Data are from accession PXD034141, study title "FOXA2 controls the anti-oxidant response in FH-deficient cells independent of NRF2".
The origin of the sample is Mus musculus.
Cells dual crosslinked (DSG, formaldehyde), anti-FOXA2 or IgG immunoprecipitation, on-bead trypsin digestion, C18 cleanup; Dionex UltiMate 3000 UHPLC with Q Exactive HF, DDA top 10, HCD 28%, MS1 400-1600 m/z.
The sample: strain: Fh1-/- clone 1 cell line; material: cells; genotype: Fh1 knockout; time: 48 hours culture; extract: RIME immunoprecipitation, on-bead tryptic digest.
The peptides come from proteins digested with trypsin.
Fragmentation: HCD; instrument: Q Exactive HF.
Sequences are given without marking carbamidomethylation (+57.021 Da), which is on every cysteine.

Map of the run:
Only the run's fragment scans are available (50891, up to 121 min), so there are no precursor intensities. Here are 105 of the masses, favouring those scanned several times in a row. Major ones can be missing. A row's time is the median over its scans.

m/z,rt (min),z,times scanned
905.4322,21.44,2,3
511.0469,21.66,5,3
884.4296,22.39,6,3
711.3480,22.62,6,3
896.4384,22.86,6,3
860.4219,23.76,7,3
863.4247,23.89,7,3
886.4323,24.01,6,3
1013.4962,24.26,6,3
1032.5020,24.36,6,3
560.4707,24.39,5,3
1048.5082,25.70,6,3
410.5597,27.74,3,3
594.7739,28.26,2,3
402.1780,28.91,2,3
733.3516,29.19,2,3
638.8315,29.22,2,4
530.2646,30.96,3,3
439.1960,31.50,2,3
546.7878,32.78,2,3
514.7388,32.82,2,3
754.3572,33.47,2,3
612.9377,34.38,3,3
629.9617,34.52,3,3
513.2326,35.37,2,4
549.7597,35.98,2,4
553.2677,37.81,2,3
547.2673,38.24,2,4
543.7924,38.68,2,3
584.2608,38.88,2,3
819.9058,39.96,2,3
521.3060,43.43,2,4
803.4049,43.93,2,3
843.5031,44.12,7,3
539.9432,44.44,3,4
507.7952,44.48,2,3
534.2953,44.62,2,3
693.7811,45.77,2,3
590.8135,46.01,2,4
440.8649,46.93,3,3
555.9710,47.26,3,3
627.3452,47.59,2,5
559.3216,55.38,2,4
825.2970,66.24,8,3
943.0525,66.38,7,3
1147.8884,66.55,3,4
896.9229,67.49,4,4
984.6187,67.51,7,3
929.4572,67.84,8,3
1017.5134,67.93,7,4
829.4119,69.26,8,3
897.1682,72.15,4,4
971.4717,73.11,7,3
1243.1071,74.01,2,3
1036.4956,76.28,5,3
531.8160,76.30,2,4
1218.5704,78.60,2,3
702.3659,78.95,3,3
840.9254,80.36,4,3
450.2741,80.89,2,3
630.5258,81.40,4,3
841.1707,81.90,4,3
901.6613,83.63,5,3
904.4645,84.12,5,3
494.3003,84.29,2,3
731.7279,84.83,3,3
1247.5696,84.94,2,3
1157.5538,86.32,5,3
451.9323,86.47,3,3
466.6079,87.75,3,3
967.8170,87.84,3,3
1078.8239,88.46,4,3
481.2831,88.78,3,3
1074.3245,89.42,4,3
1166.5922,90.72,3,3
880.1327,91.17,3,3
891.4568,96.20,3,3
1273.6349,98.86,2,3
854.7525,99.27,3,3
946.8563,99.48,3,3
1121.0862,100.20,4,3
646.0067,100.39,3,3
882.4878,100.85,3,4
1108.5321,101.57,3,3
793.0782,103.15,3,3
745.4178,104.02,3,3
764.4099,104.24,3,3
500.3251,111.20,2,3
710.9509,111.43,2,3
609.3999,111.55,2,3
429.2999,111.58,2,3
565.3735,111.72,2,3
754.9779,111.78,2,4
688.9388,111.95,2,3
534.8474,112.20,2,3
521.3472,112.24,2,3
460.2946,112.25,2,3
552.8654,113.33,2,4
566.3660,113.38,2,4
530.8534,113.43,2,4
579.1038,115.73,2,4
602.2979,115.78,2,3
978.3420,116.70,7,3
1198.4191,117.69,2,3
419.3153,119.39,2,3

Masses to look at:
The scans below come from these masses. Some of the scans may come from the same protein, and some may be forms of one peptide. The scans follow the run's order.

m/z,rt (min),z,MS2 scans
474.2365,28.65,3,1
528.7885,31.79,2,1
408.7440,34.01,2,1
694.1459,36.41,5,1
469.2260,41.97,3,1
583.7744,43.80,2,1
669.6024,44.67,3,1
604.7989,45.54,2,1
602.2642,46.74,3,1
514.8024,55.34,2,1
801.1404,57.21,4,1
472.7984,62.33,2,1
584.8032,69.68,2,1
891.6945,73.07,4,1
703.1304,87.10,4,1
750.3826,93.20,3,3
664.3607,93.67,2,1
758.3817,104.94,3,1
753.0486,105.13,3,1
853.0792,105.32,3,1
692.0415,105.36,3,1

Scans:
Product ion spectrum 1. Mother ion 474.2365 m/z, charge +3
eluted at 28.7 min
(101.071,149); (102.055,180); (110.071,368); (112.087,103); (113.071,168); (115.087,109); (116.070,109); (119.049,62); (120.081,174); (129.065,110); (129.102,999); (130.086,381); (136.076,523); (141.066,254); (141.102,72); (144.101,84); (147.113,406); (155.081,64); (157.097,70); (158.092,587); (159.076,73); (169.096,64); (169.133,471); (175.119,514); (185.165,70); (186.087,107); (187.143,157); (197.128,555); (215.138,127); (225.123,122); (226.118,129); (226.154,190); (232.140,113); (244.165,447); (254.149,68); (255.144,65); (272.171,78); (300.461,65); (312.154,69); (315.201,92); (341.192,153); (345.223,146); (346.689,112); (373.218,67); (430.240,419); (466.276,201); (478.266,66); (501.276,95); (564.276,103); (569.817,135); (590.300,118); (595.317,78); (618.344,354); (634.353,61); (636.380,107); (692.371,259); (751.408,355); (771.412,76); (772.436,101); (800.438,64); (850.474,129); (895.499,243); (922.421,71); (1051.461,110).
ID: [Gln->pyro-Glu]-QLNSSHHGVYAPK, secure, 99%
Protein: Centrosomal protein 192 (Cep192, E9Q4Y4)
Assigned peaks: Imm-Q = 101.071; Imm-H = 110.071; y1-H2O+ = 129.102; y1-NH3+ = 130.086; Imm-Y = 136.076; y1+ = 147.113; a2+ = 197.128; b2+ = 225.123; y2-H2O+ = 226.154; y2+ = 244.165; y3+ = 315.201; y4+ = 478.266; y6+ = 634.353; y7+ = 771.412

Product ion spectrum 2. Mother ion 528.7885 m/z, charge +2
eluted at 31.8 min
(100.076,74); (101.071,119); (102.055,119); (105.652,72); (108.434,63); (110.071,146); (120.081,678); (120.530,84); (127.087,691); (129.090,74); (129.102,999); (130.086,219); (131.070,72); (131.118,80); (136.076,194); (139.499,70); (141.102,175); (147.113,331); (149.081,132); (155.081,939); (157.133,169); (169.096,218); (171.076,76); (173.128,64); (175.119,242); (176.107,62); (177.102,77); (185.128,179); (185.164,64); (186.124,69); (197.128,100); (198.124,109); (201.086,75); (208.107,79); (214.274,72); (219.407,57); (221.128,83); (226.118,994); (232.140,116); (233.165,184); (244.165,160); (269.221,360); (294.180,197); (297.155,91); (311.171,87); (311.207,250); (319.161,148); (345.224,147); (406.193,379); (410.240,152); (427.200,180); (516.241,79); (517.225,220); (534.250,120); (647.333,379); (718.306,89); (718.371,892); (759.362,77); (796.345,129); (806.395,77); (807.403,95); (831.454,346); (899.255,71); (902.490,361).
ID: GPALAIQSGDK, secure, 99%
Protein: RNA-binding protein 14 (Rbm14, Q8C2Q3)
Assigned peaks: Imm-Q = 101.071; a2+ = 127.087; y1-H2O+ = 129.102; y1-NH3+ = 130.086; int. PA-CO = 141.102; y1+ = 147.113; b2+ = 155.081; int. AL-CO = 157.133; int. PA = 169.096; int. AL = 185.128; a3+ = 198.124; b3-H2O+ = 208.107; b3+ = 226.118; y3+ = 319.161; y4+ = 406.193; b5+ = 410.240; y5-H2O+ = 516.241; y5-NH3+ = 517.225; y5+ = 534.250; y6+ = 647.333; y7+ = 718.371; y8+ = 831.454; y9+ = 902.490

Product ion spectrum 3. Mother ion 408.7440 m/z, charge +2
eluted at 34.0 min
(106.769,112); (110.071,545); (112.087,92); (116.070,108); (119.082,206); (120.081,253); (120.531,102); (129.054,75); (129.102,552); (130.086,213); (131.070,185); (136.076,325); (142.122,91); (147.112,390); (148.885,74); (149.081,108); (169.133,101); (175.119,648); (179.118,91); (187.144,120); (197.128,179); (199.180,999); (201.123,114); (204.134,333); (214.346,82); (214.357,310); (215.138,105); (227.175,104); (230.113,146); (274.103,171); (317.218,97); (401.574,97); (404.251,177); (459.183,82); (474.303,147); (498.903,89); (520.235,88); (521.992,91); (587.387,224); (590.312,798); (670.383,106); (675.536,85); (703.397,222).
ID: LIGESLGK, secure, 99%
Protein: Centrosomal protein 192 (Cep192, E9Q4Y4)
Assigned peaks: y1-H2O+ = 129.102; y1-NH3+ = 130.086; y1+ = 147.112; a2+ = 199.180; y2+ = 204.134; b2+ = 227.175; int. GES = 274.103; y3+ = 317.218; y4+ = 404.251; y6+ = 590.312; b7+ = 670.383; y7+ = 703.397

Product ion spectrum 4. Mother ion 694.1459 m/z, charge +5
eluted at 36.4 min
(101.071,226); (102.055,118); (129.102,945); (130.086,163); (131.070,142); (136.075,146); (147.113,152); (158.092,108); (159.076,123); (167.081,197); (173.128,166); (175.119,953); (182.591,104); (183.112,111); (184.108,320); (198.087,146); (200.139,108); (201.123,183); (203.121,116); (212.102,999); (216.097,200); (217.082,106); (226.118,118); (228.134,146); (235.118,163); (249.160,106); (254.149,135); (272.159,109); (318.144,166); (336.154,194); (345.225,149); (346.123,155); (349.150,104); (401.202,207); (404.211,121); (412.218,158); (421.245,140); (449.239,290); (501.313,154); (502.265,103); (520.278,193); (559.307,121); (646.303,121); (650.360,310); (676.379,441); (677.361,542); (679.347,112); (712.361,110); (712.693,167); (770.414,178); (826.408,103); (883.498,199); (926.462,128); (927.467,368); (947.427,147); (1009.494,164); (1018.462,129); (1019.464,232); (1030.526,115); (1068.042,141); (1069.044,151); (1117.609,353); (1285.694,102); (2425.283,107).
ID: LSAASSEASSQVPNPGASGTQHNPAPHISAHASVAK with an M+3 precursor, favoured, 80% / LSAASSEASSQVPN[Deamidated]PGASGTQHNPAPHISAHASVAK with an M+2 precursor, outside chance, 5%
A deamidated peptide is hard to tell from a heavier isotope of the unmodified one.
Protein: Centrosomal protein 192 (Cep192, E9Q4Y4)
Assigned peaks under the best match: Imm-Q = 101.071; Imm-E = 102.055; y1-H2O+ = 129.102; y1-NH3+ = 130.086; y1+ = 147.113; a2+ = 173.128; b2-H2O+ = 183.112; int. GAS-H2O = 198.087; y2-H2O+ = 200.139; b2+ = 201.123; int. GAS = 216.097; int. PGA = 226.118; b3-H2O+ = 254.149; b3+ = 272.159; b5-H2O+ = 412.218; y10-NH3++ = 502.265; y11++ = 559.307; b7+ = 646.303; y22+++ = 712.361; y22+++ M+1 = 712.693; y8+ = 770.414; y9+ = 883.498; b11+ = 1019.464; y22++ = 1068.042; y11+ = 1117.609; y13+ = 1285.694

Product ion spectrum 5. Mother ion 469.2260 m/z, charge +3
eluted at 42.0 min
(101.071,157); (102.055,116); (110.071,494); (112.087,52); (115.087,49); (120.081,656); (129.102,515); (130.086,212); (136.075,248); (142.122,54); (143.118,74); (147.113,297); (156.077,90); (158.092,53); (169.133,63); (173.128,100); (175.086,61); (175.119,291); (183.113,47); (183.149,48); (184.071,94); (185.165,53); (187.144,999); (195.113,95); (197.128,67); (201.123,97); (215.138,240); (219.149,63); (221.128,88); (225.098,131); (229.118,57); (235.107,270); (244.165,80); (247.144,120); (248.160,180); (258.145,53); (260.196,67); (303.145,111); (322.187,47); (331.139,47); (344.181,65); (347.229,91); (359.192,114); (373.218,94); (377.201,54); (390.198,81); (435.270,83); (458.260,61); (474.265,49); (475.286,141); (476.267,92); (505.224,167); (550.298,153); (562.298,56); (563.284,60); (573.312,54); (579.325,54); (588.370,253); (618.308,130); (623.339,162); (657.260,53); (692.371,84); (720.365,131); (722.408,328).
ID: DFSHTSLLDNEK, probable, 90%
Protein: Centrosomal protein 192 (Cep192, E9Q4Y4)
Assigned peaks: Imm-E = 102.055; Imm-H = 110.071; Imm-F = 120.081; y1-H2O+ = 129.102; y1-NH3+ = 130.086; y1+ = 147.113; a2+ = 235.107; y2-H2O+ = 258.145; y3+ = 390.198; y4+ = 505.224; y10-H2O++ = 563.284; y5+ = 618.308; b6-H2O+ = 657.260

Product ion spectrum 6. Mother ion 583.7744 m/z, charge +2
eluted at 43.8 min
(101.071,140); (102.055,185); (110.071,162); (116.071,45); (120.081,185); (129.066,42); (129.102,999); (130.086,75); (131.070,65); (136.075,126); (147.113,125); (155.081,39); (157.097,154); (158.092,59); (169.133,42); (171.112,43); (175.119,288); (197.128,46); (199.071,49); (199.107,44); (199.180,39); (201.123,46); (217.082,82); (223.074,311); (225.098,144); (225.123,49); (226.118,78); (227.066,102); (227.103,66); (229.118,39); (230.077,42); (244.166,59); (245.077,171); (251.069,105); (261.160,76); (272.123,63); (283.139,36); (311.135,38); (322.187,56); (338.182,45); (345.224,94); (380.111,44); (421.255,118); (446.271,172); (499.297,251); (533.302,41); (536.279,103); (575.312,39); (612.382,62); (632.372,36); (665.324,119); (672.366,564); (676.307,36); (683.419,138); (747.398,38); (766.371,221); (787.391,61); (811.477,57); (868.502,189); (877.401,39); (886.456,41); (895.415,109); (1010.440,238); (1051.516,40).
ID: GVDETEDVFR, probable, 90%
Protein: Centrosomal protein 192 (Cep192, E9Q4Y4)
Assigned peaks: Imm-E = 102.055; Imm-F = 120.081; a2+ = 129.102; b2+ = 157.097; y1-NH3+ = 158.092; y1+ = 175.119; b3+ = 272.123; y2+ = 322.187; y3+ = 421.255; y4+ = 536.279; y5+ = 665.324; y6+ = 766.371; y7-H2O+ = 877.401; y7+ = 895.415; y8+ = 1010.440
Likely also present: LDQQALPLGGR, 2+, precursor 584.33. Ions: b2+ = 229.118; y5+ = 499.297; y6+ = 612.382; y7+ = 683.419; y8+ = 811.477

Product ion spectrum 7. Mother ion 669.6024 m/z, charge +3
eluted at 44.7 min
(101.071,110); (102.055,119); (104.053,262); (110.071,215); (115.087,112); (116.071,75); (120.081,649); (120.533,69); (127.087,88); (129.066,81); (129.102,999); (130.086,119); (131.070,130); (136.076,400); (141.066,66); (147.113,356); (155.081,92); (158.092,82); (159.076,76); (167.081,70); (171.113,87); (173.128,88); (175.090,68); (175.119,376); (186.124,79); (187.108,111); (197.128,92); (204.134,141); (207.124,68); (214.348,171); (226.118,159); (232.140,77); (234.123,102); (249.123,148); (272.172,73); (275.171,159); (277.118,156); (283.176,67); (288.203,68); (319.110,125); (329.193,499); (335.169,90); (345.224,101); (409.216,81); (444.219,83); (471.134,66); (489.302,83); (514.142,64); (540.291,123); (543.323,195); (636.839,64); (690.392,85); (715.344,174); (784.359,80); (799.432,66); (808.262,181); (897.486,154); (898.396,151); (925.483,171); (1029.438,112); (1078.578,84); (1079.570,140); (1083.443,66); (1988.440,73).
ID: FEEDDGDVAMNDPQDGPR, secure, 99%
Protein: Nuclear RNA export factor 1 (Nxf1, Q99JX7)
Assigned peaks: Imm-Q = 101.071; Imm-E = 102.055; Imm-M = 104.053; Imm-F = 120.081; y1-NH3+ = 158.092; y1+ = 175.119; a2+ = 249.123; y2+ = 272.172; b2+ = 277.118; y3+ = 329.193; y6++ = 335.169; y4+ = 444.219; y7+ = 784.359; b7+ = 808.262; y8+ = 898.396; y9+ = 1029.438; y10-NH3+ = 1083.443

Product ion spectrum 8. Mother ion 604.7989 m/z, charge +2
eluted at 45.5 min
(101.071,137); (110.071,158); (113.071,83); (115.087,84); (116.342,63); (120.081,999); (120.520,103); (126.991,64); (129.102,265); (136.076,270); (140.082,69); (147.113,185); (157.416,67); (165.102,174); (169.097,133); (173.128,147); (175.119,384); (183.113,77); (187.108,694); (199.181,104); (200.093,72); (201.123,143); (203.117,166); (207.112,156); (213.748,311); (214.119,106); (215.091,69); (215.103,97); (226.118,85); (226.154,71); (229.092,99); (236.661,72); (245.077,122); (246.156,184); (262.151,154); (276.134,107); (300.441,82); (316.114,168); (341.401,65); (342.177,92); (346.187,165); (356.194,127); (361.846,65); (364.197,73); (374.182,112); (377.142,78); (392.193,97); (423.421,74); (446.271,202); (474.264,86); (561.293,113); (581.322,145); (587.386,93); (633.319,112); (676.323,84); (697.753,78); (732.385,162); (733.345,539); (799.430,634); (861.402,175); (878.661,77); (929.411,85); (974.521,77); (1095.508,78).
ID: LSFQGDDSALR, secure, 99%
Protein: Centrosomal protein 192 (Cep192, E9Q4Y4)
Assigned peaks: Imm-Q = 101.071; Imm-F = 120.081; a2+ = 173.128; y1+ = 175.119; b2-H2O+ = 183.113; b2+ = 201.123; y4+ = 446.271; y5+ = 561.293; y6+ = 676.323; y7+ = 733.345; y8+ = 861.402; y10+ = 1095.508

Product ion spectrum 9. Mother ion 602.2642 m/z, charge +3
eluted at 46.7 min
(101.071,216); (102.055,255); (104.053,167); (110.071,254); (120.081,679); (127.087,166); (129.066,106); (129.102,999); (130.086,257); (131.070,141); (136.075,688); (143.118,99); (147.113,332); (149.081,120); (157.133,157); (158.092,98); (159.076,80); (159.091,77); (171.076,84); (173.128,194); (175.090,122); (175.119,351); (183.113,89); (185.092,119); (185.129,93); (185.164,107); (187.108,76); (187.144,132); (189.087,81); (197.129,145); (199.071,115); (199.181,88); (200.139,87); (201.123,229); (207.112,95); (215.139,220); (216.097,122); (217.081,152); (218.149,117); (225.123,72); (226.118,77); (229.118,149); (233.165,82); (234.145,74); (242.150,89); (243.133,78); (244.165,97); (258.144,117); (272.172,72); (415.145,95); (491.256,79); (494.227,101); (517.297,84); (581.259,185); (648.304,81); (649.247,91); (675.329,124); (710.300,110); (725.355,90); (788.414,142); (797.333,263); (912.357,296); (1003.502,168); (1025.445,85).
ID: ISEDTYALDSESSMEK, secure, 99%
Protein: Pescadillo homolog (Pes1, Q9EQ61)
Assigned peaks: Imm-E = 102.055; Imm-M = 104.053; y1-H2O+ = 129.102; y1-NH3+ = 130.086; Imm-Y = 136.075; y1+ = 147.113; a2+ = 173.128; b2-H2O+ = 183.113; b2+ = 201.123; y2-H2O+ = 258.144; y4+ = 494.227; y5+ = 581.259; y6+ = 710.300; y7+ = 797.333; y8+ = 912.357; y9+ = 1025.445

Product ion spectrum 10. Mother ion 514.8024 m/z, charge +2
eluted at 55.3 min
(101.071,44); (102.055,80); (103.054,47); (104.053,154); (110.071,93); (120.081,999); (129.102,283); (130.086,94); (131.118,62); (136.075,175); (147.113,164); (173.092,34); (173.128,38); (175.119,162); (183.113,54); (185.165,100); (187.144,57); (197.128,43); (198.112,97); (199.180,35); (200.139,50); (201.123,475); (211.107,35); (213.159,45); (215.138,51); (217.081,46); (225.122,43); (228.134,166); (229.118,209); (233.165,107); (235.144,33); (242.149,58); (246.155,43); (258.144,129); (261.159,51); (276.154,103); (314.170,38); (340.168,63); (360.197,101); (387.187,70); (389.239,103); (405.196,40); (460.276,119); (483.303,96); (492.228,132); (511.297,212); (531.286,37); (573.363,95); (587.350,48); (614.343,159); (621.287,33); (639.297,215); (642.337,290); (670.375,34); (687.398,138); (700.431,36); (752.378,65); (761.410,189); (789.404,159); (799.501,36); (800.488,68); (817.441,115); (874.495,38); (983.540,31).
ID: DLINLAK[Glutaryl]K, probable, 90%
Protein: rRNA 2'-O-methyltransferase fibrillarin (Fbl, P35550)
Assigned peaks: y1-H2O+ = 129.102; y1-NH3+ = 130.086; y1+ = 147.113; a2+ = 201.123; b2-H2O+ = 211.107; b2+ = 229.118; y2+ = 389.239; y3+ = 460.276; y4+ = 573.363; y5-NH3+ = 670.375; y5+ = 687.398; y6+ = 800.488

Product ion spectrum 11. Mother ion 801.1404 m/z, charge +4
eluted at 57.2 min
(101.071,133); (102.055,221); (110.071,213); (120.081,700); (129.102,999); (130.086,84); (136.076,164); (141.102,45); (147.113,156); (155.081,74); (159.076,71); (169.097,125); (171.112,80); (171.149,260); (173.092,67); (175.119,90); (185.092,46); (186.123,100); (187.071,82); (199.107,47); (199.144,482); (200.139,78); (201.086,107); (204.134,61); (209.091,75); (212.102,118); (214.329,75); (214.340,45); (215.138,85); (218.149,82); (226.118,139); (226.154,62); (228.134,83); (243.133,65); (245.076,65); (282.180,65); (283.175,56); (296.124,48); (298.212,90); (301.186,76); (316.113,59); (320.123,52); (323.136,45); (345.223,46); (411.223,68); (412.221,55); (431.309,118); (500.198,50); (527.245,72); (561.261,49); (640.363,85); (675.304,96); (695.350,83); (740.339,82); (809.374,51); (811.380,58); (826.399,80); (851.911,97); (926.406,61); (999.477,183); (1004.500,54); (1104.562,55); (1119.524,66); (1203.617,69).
ID: VVVPAIEEAEADEFPTDGEVTAQEEDRKK, probable, 90%
Protein: Pescadillo homolog (Pes1, Q9EQ61)
Assigned peaks: Imm-Q = 101.071; Imm-E = 102.055; Imm-F = 120.081; y1-H2O+ = 129.102; y1-NH3+ = 130.086; y1+ = 147.113; a2+ = 171.149; b2+ = 199.144; int. PAI = 282.180; b3+ = 298.212; int. EAD = 316.113; int. PAIE = 411.223; y3+ = 431.309; int. PTDGE = 500.198; y12++ = 695.350; y15++ = 851.911; y9+ = 1104.562

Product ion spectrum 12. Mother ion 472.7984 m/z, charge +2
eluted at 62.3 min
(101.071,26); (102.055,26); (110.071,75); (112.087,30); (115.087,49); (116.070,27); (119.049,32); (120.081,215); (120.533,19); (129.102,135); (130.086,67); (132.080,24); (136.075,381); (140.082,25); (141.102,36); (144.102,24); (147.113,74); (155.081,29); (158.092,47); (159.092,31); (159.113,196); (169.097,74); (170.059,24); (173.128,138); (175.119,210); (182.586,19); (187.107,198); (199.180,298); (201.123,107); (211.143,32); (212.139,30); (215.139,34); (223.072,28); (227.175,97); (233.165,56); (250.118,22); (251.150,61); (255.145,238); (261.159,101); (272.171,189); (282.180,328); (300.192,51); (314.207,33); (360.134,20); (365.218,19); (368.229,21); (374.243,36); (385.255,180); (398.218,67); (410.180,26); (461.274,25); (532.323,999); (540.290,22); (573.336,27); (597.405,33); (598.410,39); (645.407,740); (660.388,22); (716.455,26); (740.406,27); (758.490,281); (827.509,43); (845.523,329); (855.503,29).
ID: VSIIFLPR, secure, 99%
Protein: Centrosomal protein 192 (Cep192, E9Q4Y4)
Assigned peaks: Imm-R-NH3 = 112.087; Imm-F = 120.081; y1-NH3+ = 158.092; a2+ = 159.113; b2-H2O+ = 169.097; int. SI-CO = 173.128; y1+ = 175.119; b2+ = 187.107; int. II-CO = 199.180; int. SI = 201.123; int. LP = 211.143; int. II = 227.175; int. IF-CO = 233.165; y2-NH3+ = 255.145; int. IF = 261.159; y2+ = 272.171; b3-H2O+ = 282.180; b3+ = 300.192; int. SII = 314.207; y3-NH3+ = 368.229; int. IIF = 374.243; y3+ = 385.255; int. SIIF = 461.274; y4+ = 532.323; y5+ = 645.407; y6+ = 758.490; y7-H2O+ = 827.509; y7+ = 845.523

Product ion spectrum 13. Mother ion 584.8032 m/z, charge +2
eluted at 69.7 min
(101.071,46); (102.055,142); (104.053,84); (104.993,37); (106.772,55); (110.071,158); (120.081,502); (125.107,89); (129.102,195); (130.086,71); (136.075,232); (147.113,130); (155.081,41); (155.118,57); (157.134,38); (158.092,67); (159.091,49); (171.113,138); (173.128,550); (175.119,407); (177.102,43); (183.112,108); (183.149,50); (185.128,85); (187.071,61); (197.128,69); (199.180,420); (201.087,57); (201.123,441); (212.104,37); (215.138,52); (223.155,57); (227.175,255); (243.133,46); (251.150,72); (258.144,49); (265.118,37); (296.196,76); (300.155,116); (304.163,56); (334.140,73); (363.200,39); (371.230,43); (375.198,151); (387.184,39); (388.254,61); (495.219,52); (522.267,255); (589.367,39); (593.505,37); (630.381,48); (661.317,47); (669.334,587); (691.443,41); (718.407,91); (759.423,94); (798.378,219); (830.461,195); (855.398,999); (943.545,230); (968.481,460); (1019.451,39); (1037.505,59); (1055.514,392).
ID: LSLGEFFAER, secure, 99%
Protein: Centrosomal protein 192 (Cep192, E9Q4Y4)
Assigned peaks: Imm-E = 102.055; Imm-F = 120.081; y1-NH3+ = 158.092; int. LG = 171.113; a2+ = 173.128; y1+ = 175.119; b2-H2O+ = 183.112; int. GE = 187.071; int. AE = 201.087; b2+ = 201.123; int. SLG = 258.144; b3-H2O+ = 296.196; int. LGE = 300.155; y2+ = 304.163; int. GEF = 334.140; b4+ = 371.230; y3+ = 375.198; int. SLGE = 387.184; int. EFFA = 495.219; y4+ = 522.267; y5+ = 669.334; y6+ = 798.378; y7+ = 855.398; y8+ = 968.481; y9-H2O+ = 1037.505; y9+ = 1055.514
Likely also present: ILLAELEQLK, 2+, precursor 585.36. Ions: y1+ = 147.113; b2+ = 227.175; y3+ = 388.254; y5+ = 630.381; y6+ = 759.423; y7+ = 830.461; y8+ = 943.545

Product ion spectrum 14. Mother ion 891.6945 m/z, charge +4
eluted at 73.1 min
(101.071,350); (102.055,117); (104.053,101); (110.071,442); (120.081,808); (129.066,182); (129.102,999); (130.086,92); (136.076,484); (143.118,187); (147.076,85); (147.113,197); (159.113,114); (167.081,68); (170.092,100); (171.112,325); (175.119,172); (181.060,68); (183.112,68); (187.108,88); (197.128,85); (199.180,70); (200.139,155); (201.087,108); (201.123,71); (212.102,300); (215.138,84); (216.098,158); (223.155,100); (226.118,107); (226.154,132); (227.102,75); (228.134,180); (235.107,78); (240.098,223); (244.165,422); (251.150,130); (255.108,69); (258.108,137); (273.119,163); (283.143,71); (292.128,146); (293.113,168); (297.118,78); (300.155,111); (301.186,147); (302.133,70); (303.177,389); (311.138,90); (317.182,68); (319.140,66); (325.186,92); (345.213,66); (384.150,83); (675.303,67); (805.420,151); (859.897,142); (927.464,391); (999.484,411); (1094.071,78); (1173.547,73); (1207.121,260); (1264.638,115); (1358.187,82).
ID: VAEQGSQFSVDPESLFLRPGEEHEVTISFTPK with an M+3 precursor, probable, 85% / none of these, outside chance, 15%
Protein: Centrosomal protein 192 (Cep192, E9Q4Y4)
Assigned peaks: Imm-Q = 101.071; Imm-E = 102.055; Imm-H = 110.071; Imm-F = 120.081; y1-H2O+ = 129.102; y1-NH3+ = 130.086; a2+ = 143.118; y1+ = 147.113; b2+ = 171.112; y2-H2O+ = 226.154; y2+ = 244.165; int. QGS-H2O = 255.108; int. QGS = 273.119; b3+ = 300.155; int. SVD = 302.133; y3+ = 345.213; y19++ = 1094.071; y21++ = 1207.121; y22++ = 1264.638

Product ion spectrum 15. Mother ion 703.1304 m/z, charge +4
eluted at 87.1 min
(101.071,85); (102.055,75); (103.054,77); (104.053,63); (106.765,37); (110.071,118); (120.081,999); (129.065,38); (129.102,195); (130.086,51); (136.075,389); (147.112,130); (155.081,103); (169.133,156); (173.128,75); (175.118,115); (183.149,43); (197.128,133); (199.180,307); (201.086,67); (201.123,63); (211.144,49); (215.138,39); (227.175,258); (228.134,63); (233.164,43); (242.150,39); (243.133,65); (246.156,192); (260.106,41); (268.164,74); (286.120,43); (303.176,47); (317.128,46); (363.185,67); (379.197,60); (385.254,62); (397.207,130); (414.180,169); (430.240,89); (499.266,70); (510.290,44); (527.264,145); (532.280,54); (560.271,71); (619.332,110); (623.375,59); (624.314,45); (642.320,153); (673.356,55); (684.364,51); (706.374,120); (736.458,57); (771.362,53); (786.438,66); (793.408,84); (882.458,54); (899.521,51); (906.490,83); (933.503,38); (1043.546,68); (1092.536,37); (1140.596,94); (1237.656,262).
ID: LLLPVAEYFPGMQLPPHLSPFVSEK, secure, 99%
Protein: Pescadillo homolog (Pes1, Q9EQ61)
Assigned peaks: Imm-Q = 101.071; Imm-E = 102.055; Imm-M = 104.053; Imm-H = 110.071; Imm-F = 120.081; y1-H2O+ = 129.102; y1-NH3+ = 130.086; Imm-Y = 136.075; y1+ = 147.112; int. PG = 155.081; int. PV-CO = 169.133; int. LS-CO = 173.128; int. LP-CO = 183.149; int. PV = 197.128; a2+ = 199.180; int. AE = 201.086; int. LS = 201.123; int. LP = 211.144; b2+ = 227.175; int. QL = 242.150; int. MQ = 260.106; int. PVA = 268.164; int. PGM = 286.120; int. GMQ = 317.128; y3+ = 363.185; y7++ = 397.207; int. PGMQ = 414.180; int. PGMQL = 527.264; int. PVAEY = 560.271; y11++ = 619.332; int. PGMQLP = 624.314; y6+ = 706.374; b7+ = 736.458; y7+ = 793.408; y16++ = 882.458; b8+ = 899.521; y8+ = 906.490; y9+ = 1043.546; y10+ = 1140.596; y11+ = 1237.656

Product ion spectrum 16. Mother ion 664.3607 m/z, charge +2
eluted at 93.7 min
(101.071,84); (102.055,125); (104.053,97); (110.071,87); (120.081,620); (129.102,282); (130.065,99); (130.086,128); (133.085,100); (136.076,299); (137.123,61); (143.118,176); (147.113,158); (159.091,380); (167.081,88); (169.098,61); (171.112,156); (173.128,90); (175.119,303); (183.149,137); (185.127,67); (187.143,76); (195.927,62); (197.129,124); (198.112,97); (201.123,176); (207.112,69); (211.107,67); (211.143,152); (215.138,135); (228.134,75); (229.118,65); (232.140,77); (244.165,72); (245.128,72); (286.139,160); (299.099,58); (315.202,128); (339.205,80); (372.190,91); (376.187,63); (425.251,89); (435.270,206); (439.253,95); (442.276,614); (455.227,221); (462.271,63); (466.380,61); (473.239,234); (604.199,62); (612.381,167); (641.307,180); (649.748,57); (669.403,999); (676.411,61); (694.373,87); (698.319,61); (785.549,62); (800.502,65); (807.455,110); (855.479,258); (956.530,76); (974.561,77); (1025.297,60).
ID: [Gln->pyro-Glu]-QFLTWGGIPLGR, secure, 99%
Protein: Centrosomal protein 192 (Cep192, E9Q4Y4)
Assigned peaks: Imm-Q = 101.071; Imm-F = 120.081; int. GI-CO = 143.118; Imm-W = 159.091; int. GI = 171.112; y1+ = 175.119; int. IP-CO = 183.149; int. LT-CO = 187.143; int. LT-H2O = 197.129; int. IP = 211.143; int. LT = 215.138; int. GGI = 228.134; y2+ = 232.140; b3+ = 372.190; y4-NH3+ = 425.251; y4+ = 442.276; b4-H2O+ = 455.227; b4+ = 473.239; y6+ = 612.381; b5-H2O+ = 641.307; y7+ = 669.403; y8+ = 855.479; y9+ = 956.530

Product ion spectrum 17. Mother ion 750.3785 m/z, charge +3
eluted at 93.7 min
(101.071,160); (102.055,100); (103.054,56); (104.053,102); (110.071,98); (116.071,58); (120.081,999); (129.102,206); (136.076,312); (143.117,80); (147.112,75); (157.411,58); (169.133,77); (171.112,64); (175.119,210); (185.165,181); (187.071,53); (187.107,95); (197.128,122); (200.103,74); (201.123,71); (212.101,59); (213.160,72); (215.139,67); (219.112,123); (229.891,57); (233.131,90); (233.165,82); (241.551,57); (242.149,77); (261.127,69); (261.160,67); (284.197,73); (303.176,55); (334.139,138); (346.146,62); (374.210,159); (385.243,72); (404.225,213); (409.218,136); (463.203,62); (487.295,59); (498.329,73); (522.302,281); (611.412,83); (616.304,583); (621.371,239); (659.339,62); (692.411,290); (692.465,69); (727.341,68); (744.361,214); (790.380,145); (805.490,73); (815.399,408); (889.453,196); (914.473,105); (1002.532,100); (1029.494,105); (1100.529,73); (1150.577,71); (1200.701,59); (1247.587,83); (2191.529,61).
ID: M[Oxidation]LIAMVDVIFADVAQPDQTR, secure, 98%
Protein: rRNA 2'-O-methyltransferase fibrillarin (Fbl, P35550)
Assigned peaks: Imm-Q = 101.071; Imm-M = 104.053; Imm-F = 120.081; int. VA-CO = 143.117; int. VA = 171.112; y1+ = 175.119; int. VI-CO = 185.165; int. AD = 187.071; b2-CH4SO+ = 197.128; int. AQ = 200.103; int. VI = 213.160; int. FA = 219.112; a2+ = 233.131; int. IF-CO = 233.165; b2+ = 261.127; int. IF = 261.160; int. FAD = 334.139; int. MVD = 346.146; b3+ = 374.210; y3+ = 404.225; y5+ = 616.304; y6-NH3+ = 727.341; y6+ = 744.361; b7+ = 790.380; y7+ = 815.399; b8+ = 889.453; y8+ = 914.473; b9+ = 1002.532; y9+ = 1029.494; y10+ = 1100.529; y11+ = 1247.587

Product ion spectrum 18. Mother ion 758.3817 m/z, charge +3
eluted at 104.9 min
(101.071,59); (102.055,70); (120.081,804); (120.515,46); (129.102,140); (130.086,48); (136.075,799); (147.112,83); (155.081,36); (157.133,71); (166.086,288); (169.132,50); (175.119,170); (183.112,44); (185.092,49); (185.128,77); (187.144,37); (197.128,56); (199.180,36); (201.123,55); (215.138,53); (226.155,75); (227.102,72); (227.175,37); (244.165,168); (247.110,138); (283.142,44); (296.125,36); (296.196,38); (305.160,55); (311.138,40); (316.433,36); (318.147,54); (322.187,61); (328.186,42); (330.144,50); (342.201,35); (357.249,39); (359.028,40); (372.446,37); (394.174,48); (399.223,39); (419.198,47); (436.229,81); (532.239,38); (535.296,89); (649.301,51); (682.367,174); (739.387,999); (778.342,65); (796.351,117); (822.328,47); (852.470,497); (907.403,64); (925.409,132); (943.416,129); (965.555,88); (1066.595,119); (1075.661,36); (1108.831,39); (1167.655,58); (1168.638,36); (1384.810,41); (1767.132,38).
ID: VM[Oxidation]ATFTEFYTTLLGFVNFR, secure, 99%
Protein: Pescadillo homolog (Pes1, Q9EQ61)
Assigned peaks: Imm-E = 102.055; Imm-F = 120.081; Imm-Y = 136.075; y1+ = 175.119; b2-CH4SO+ = 183.112; int. TL-CO = 187.144; int. TL-H2O = 197.128; int. LL-CO = 199.180; int. TL = 215.138; int. LL = 227.175; b2+ = 247.110; int. FY-CO = 283.142; y2-NH3+ = 305.160; int. FY = 311.138; b3+ = 318.147; y2+ = 322.187; b4+ = 419.198; y3+ = 436.229; y4+ = 535.296; b6-H2O+ = 649.301; y5+ = 682.367; y6+ = 739.387; b7-H2O+ = 778.342; b7+ = 796.351; y7+ = 852.470; b8-H2O+ = 925.409; b8+ = 943.416; y8+ = 965.555; y9+ = 1066.595; y10+ = 1167.655

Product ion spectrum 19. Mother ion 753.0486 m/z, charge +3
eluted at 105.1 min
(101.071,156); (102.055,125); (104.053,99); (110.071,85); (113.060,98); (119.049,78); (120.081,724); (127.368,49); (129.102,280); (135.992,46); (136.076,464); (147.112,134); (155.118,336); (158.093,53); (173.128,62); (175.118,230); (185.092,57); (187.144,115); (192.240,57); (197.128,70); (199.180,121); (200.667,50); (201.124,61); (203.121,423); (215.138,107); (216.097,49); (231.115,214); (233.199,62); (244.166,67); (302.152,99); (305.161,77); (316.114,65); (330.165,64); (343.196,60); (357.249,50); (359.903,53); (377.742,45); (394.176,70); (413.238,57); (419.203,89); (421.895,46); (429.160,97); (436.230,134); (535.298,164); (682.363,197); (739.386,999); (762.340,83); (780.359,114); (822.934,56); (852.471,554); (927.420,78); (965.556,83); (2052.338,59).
Against scan 18, this peptide measures about 16.00 Da lighter. Recurring here: that scan's y1+, y3+, y4+, y5+, y6+, y7+ and y8+. Moved by the same mass: scan 18's b2+ to 231.115, b3+ to 302.152, b7+ to 780.359, b8+ to 927.420.
ID: VMATFTEFYTTLLGFVNFR, secure, 99%
Protein: Pescadillo homolog (Pes1, Q9EQ61)
Assigned peaks: Imm-E = 102.055; Imm-M = 104.053; Imm-F = 120.081; Imm-Y = 136.076; y1-NH3+ = 158.093; y1+ = 175.118; int. TL-CO = 187.144; int. TL-H2O = 197.128; a2+ = 203.121; int. TL = 215.138; b2+ = 231.115; b3+ = 302.152; y2-NH3+ = 305.161; y3-NH3+ = 419.203; y3+ = 436.230; y4+ = 535.298; y5+ = 682.363; y6+ = 739.386; b7-H2O+ = 762.340; b7+ = 780.359; y7+ = 852.471; b8+ = 927.420; y8+ = 965.556

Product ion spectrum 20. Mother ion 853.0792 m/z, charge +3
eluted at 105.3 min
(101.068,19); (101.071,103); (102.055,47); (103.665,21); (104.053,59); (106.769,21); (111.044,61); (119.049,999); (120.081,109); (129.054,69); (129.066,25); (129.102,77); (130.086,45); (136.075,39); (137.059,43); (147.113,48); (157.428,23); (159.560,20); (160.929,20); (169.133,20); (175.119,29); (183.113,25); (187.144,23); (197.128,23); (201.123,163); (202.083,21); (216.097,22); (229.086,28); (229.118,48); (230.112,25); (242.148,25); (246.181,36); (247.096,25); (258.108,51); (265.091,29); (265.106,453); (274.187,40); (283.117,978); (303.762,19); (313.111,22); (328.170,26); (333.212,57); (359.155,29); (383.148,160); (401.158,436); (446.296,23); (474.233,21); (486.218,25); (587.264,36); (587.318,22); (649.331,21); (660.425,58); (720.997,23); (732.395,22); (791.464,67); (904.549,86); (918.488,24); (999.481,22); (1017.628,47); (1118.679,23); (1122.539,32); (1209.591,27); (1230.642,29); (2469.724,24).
ID: DLQETMDMMESQTLLMTLLSVK, secure, 99%
Protein: HAUS augmin-like complex subunit 8 (Haus8, Q99L00)
Assigned peaks: Imm-Q = 101.071; Imm-E = 102.055; Imm-M = 104.053; y1-H2O+ = 129.102; y1-NH3+ = 130.086; y1+ = 147.113; a2+ = 201.123; b2+ = 229.118; y2+ = 246.181; y3+ = 333.212; y4+ = 446.296; b4+ = 486.218; b5+ = 587.264; y6+ = 660.425; y7+ = 791.464; y8+ = 904.549; y9+ = 1017.628; y10+ = 1118.679

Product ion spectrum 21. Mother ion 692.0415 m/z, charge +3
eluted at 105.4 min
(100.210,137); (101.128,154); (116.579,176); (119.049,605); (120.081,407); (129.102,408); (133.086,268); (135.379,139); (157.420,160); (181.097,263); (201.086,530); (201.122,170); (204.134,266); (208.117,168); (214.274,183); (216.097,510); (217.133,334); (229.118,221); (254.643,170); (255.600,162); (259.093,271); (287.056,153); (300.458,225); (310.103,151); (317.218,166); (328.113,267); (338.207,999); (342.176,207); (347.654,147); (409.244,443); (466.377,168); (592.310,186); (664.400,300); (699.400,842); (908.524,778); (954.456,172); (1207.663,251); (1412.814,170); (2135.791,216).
ID: [Gln->pyro-Glu]-QLLAEESLPTTPFSFILGK, probable, 90%
Protein: WD repeat-containing protein 75 (Wdr75, Q3U821)
Assigned peaks: Imm-F = 120.081; y1-H2O+ = 129.102; y2+ = 204.134; y3+ = 317.218; b3+ = 338.207; b4+ = 409.244; int. PFSFI = 592.310; y6+ = 664.400; y8+ = 908.524; y11+ = 1207.663

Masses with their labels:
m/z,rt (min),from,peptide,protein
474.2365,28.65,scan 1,[Gln->pyro-Glu]-QLNSSHHGVYAPK,Cep192
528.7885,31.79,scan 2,GPALAIQSGDK,Rbm14
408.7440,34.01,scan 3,LIGESLGK,Cep192
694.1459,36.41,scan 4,LSAASSEASSQVPNPGASGTQHNPAPHISAHASVAK with an M+3 precursor (uncertain),Cep192
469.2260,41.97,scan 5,DFSHTSLLDNEK,Cep192
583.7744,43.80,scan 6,GVDETEDVFR,Cep192
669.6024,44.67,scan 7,FEEDDGDVAMNDPQDGPR,Nxf1
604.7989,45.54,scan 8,LSFQGDDSALR,Cep192
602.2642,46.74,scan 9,ISEDTYALDSESSMEK,Pes1
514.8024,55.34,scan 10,DLINLAK[Glutaryl]K,Fbl
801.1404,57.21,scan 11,VVVPAIEEAEADEFPTDGEVTAQEEDRKK,Pes1
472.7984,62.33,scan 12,VSIIFLPR,Cep192
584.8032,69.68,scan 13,LSLGEFFAER,Cep192
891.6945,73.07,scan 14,VAEQGSQFSVDPESLFLRPGEEHEVTISFTPK with an M+3 precursor,Cep192
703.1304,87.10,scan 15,LLLPVAEYFPGMQLPPHLSPFVSEK,Pes1
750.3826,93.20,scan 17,M[Oxidation]LIAMVDVIFADVAQPDQTR,Fbl
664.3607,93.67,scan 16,[Gln->pyro-Glu]-QFLTWGGIPLGR,Cep192
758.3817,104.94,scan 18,VM[Oxidation]ATFTEFYTTLLGFVNFR,Pes1
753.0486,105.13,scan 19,VMATFTEFYTTLLGFVNFR,Pes1
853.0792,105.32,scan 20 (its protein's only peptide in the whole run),DLQETMDMMESQTLLMTLLSVK,Haus8 (rests on one peptide)
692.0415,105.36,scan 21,[Gln->pyro-Glu]-QLLAEESLPTTPFSFILGK,Wdr75

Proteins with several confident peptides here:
- Scans 1, 3, 4, 5, 6, 8, 12, 13, 14 and 16: 10 peptides of Centrosomal protein 192 (Cep192, E9Q4Y4). These scans cover residues 92-102, 183-194, 574-583, 1195-1230, 1660-1691, 1745-1756, 2295-2304, 2327-2334, 2408-2420 and 2506-2513 of its 2514 residues.
- Scans 9, 11, 15, 18 and 19: 4 peptides of Pescadillo homolog (Pes1, Q9EQ61). These scans cover residues 219-237, 260-275, 286-314 and 405-429 of its 584 residues.
- Scans 10 and 17: 2 peptides of rRNA 2'-O-methyltransferase fibrillarin (Fbl, P35550). These scans cover residues 205-212 and 231-250 of its 327 residues.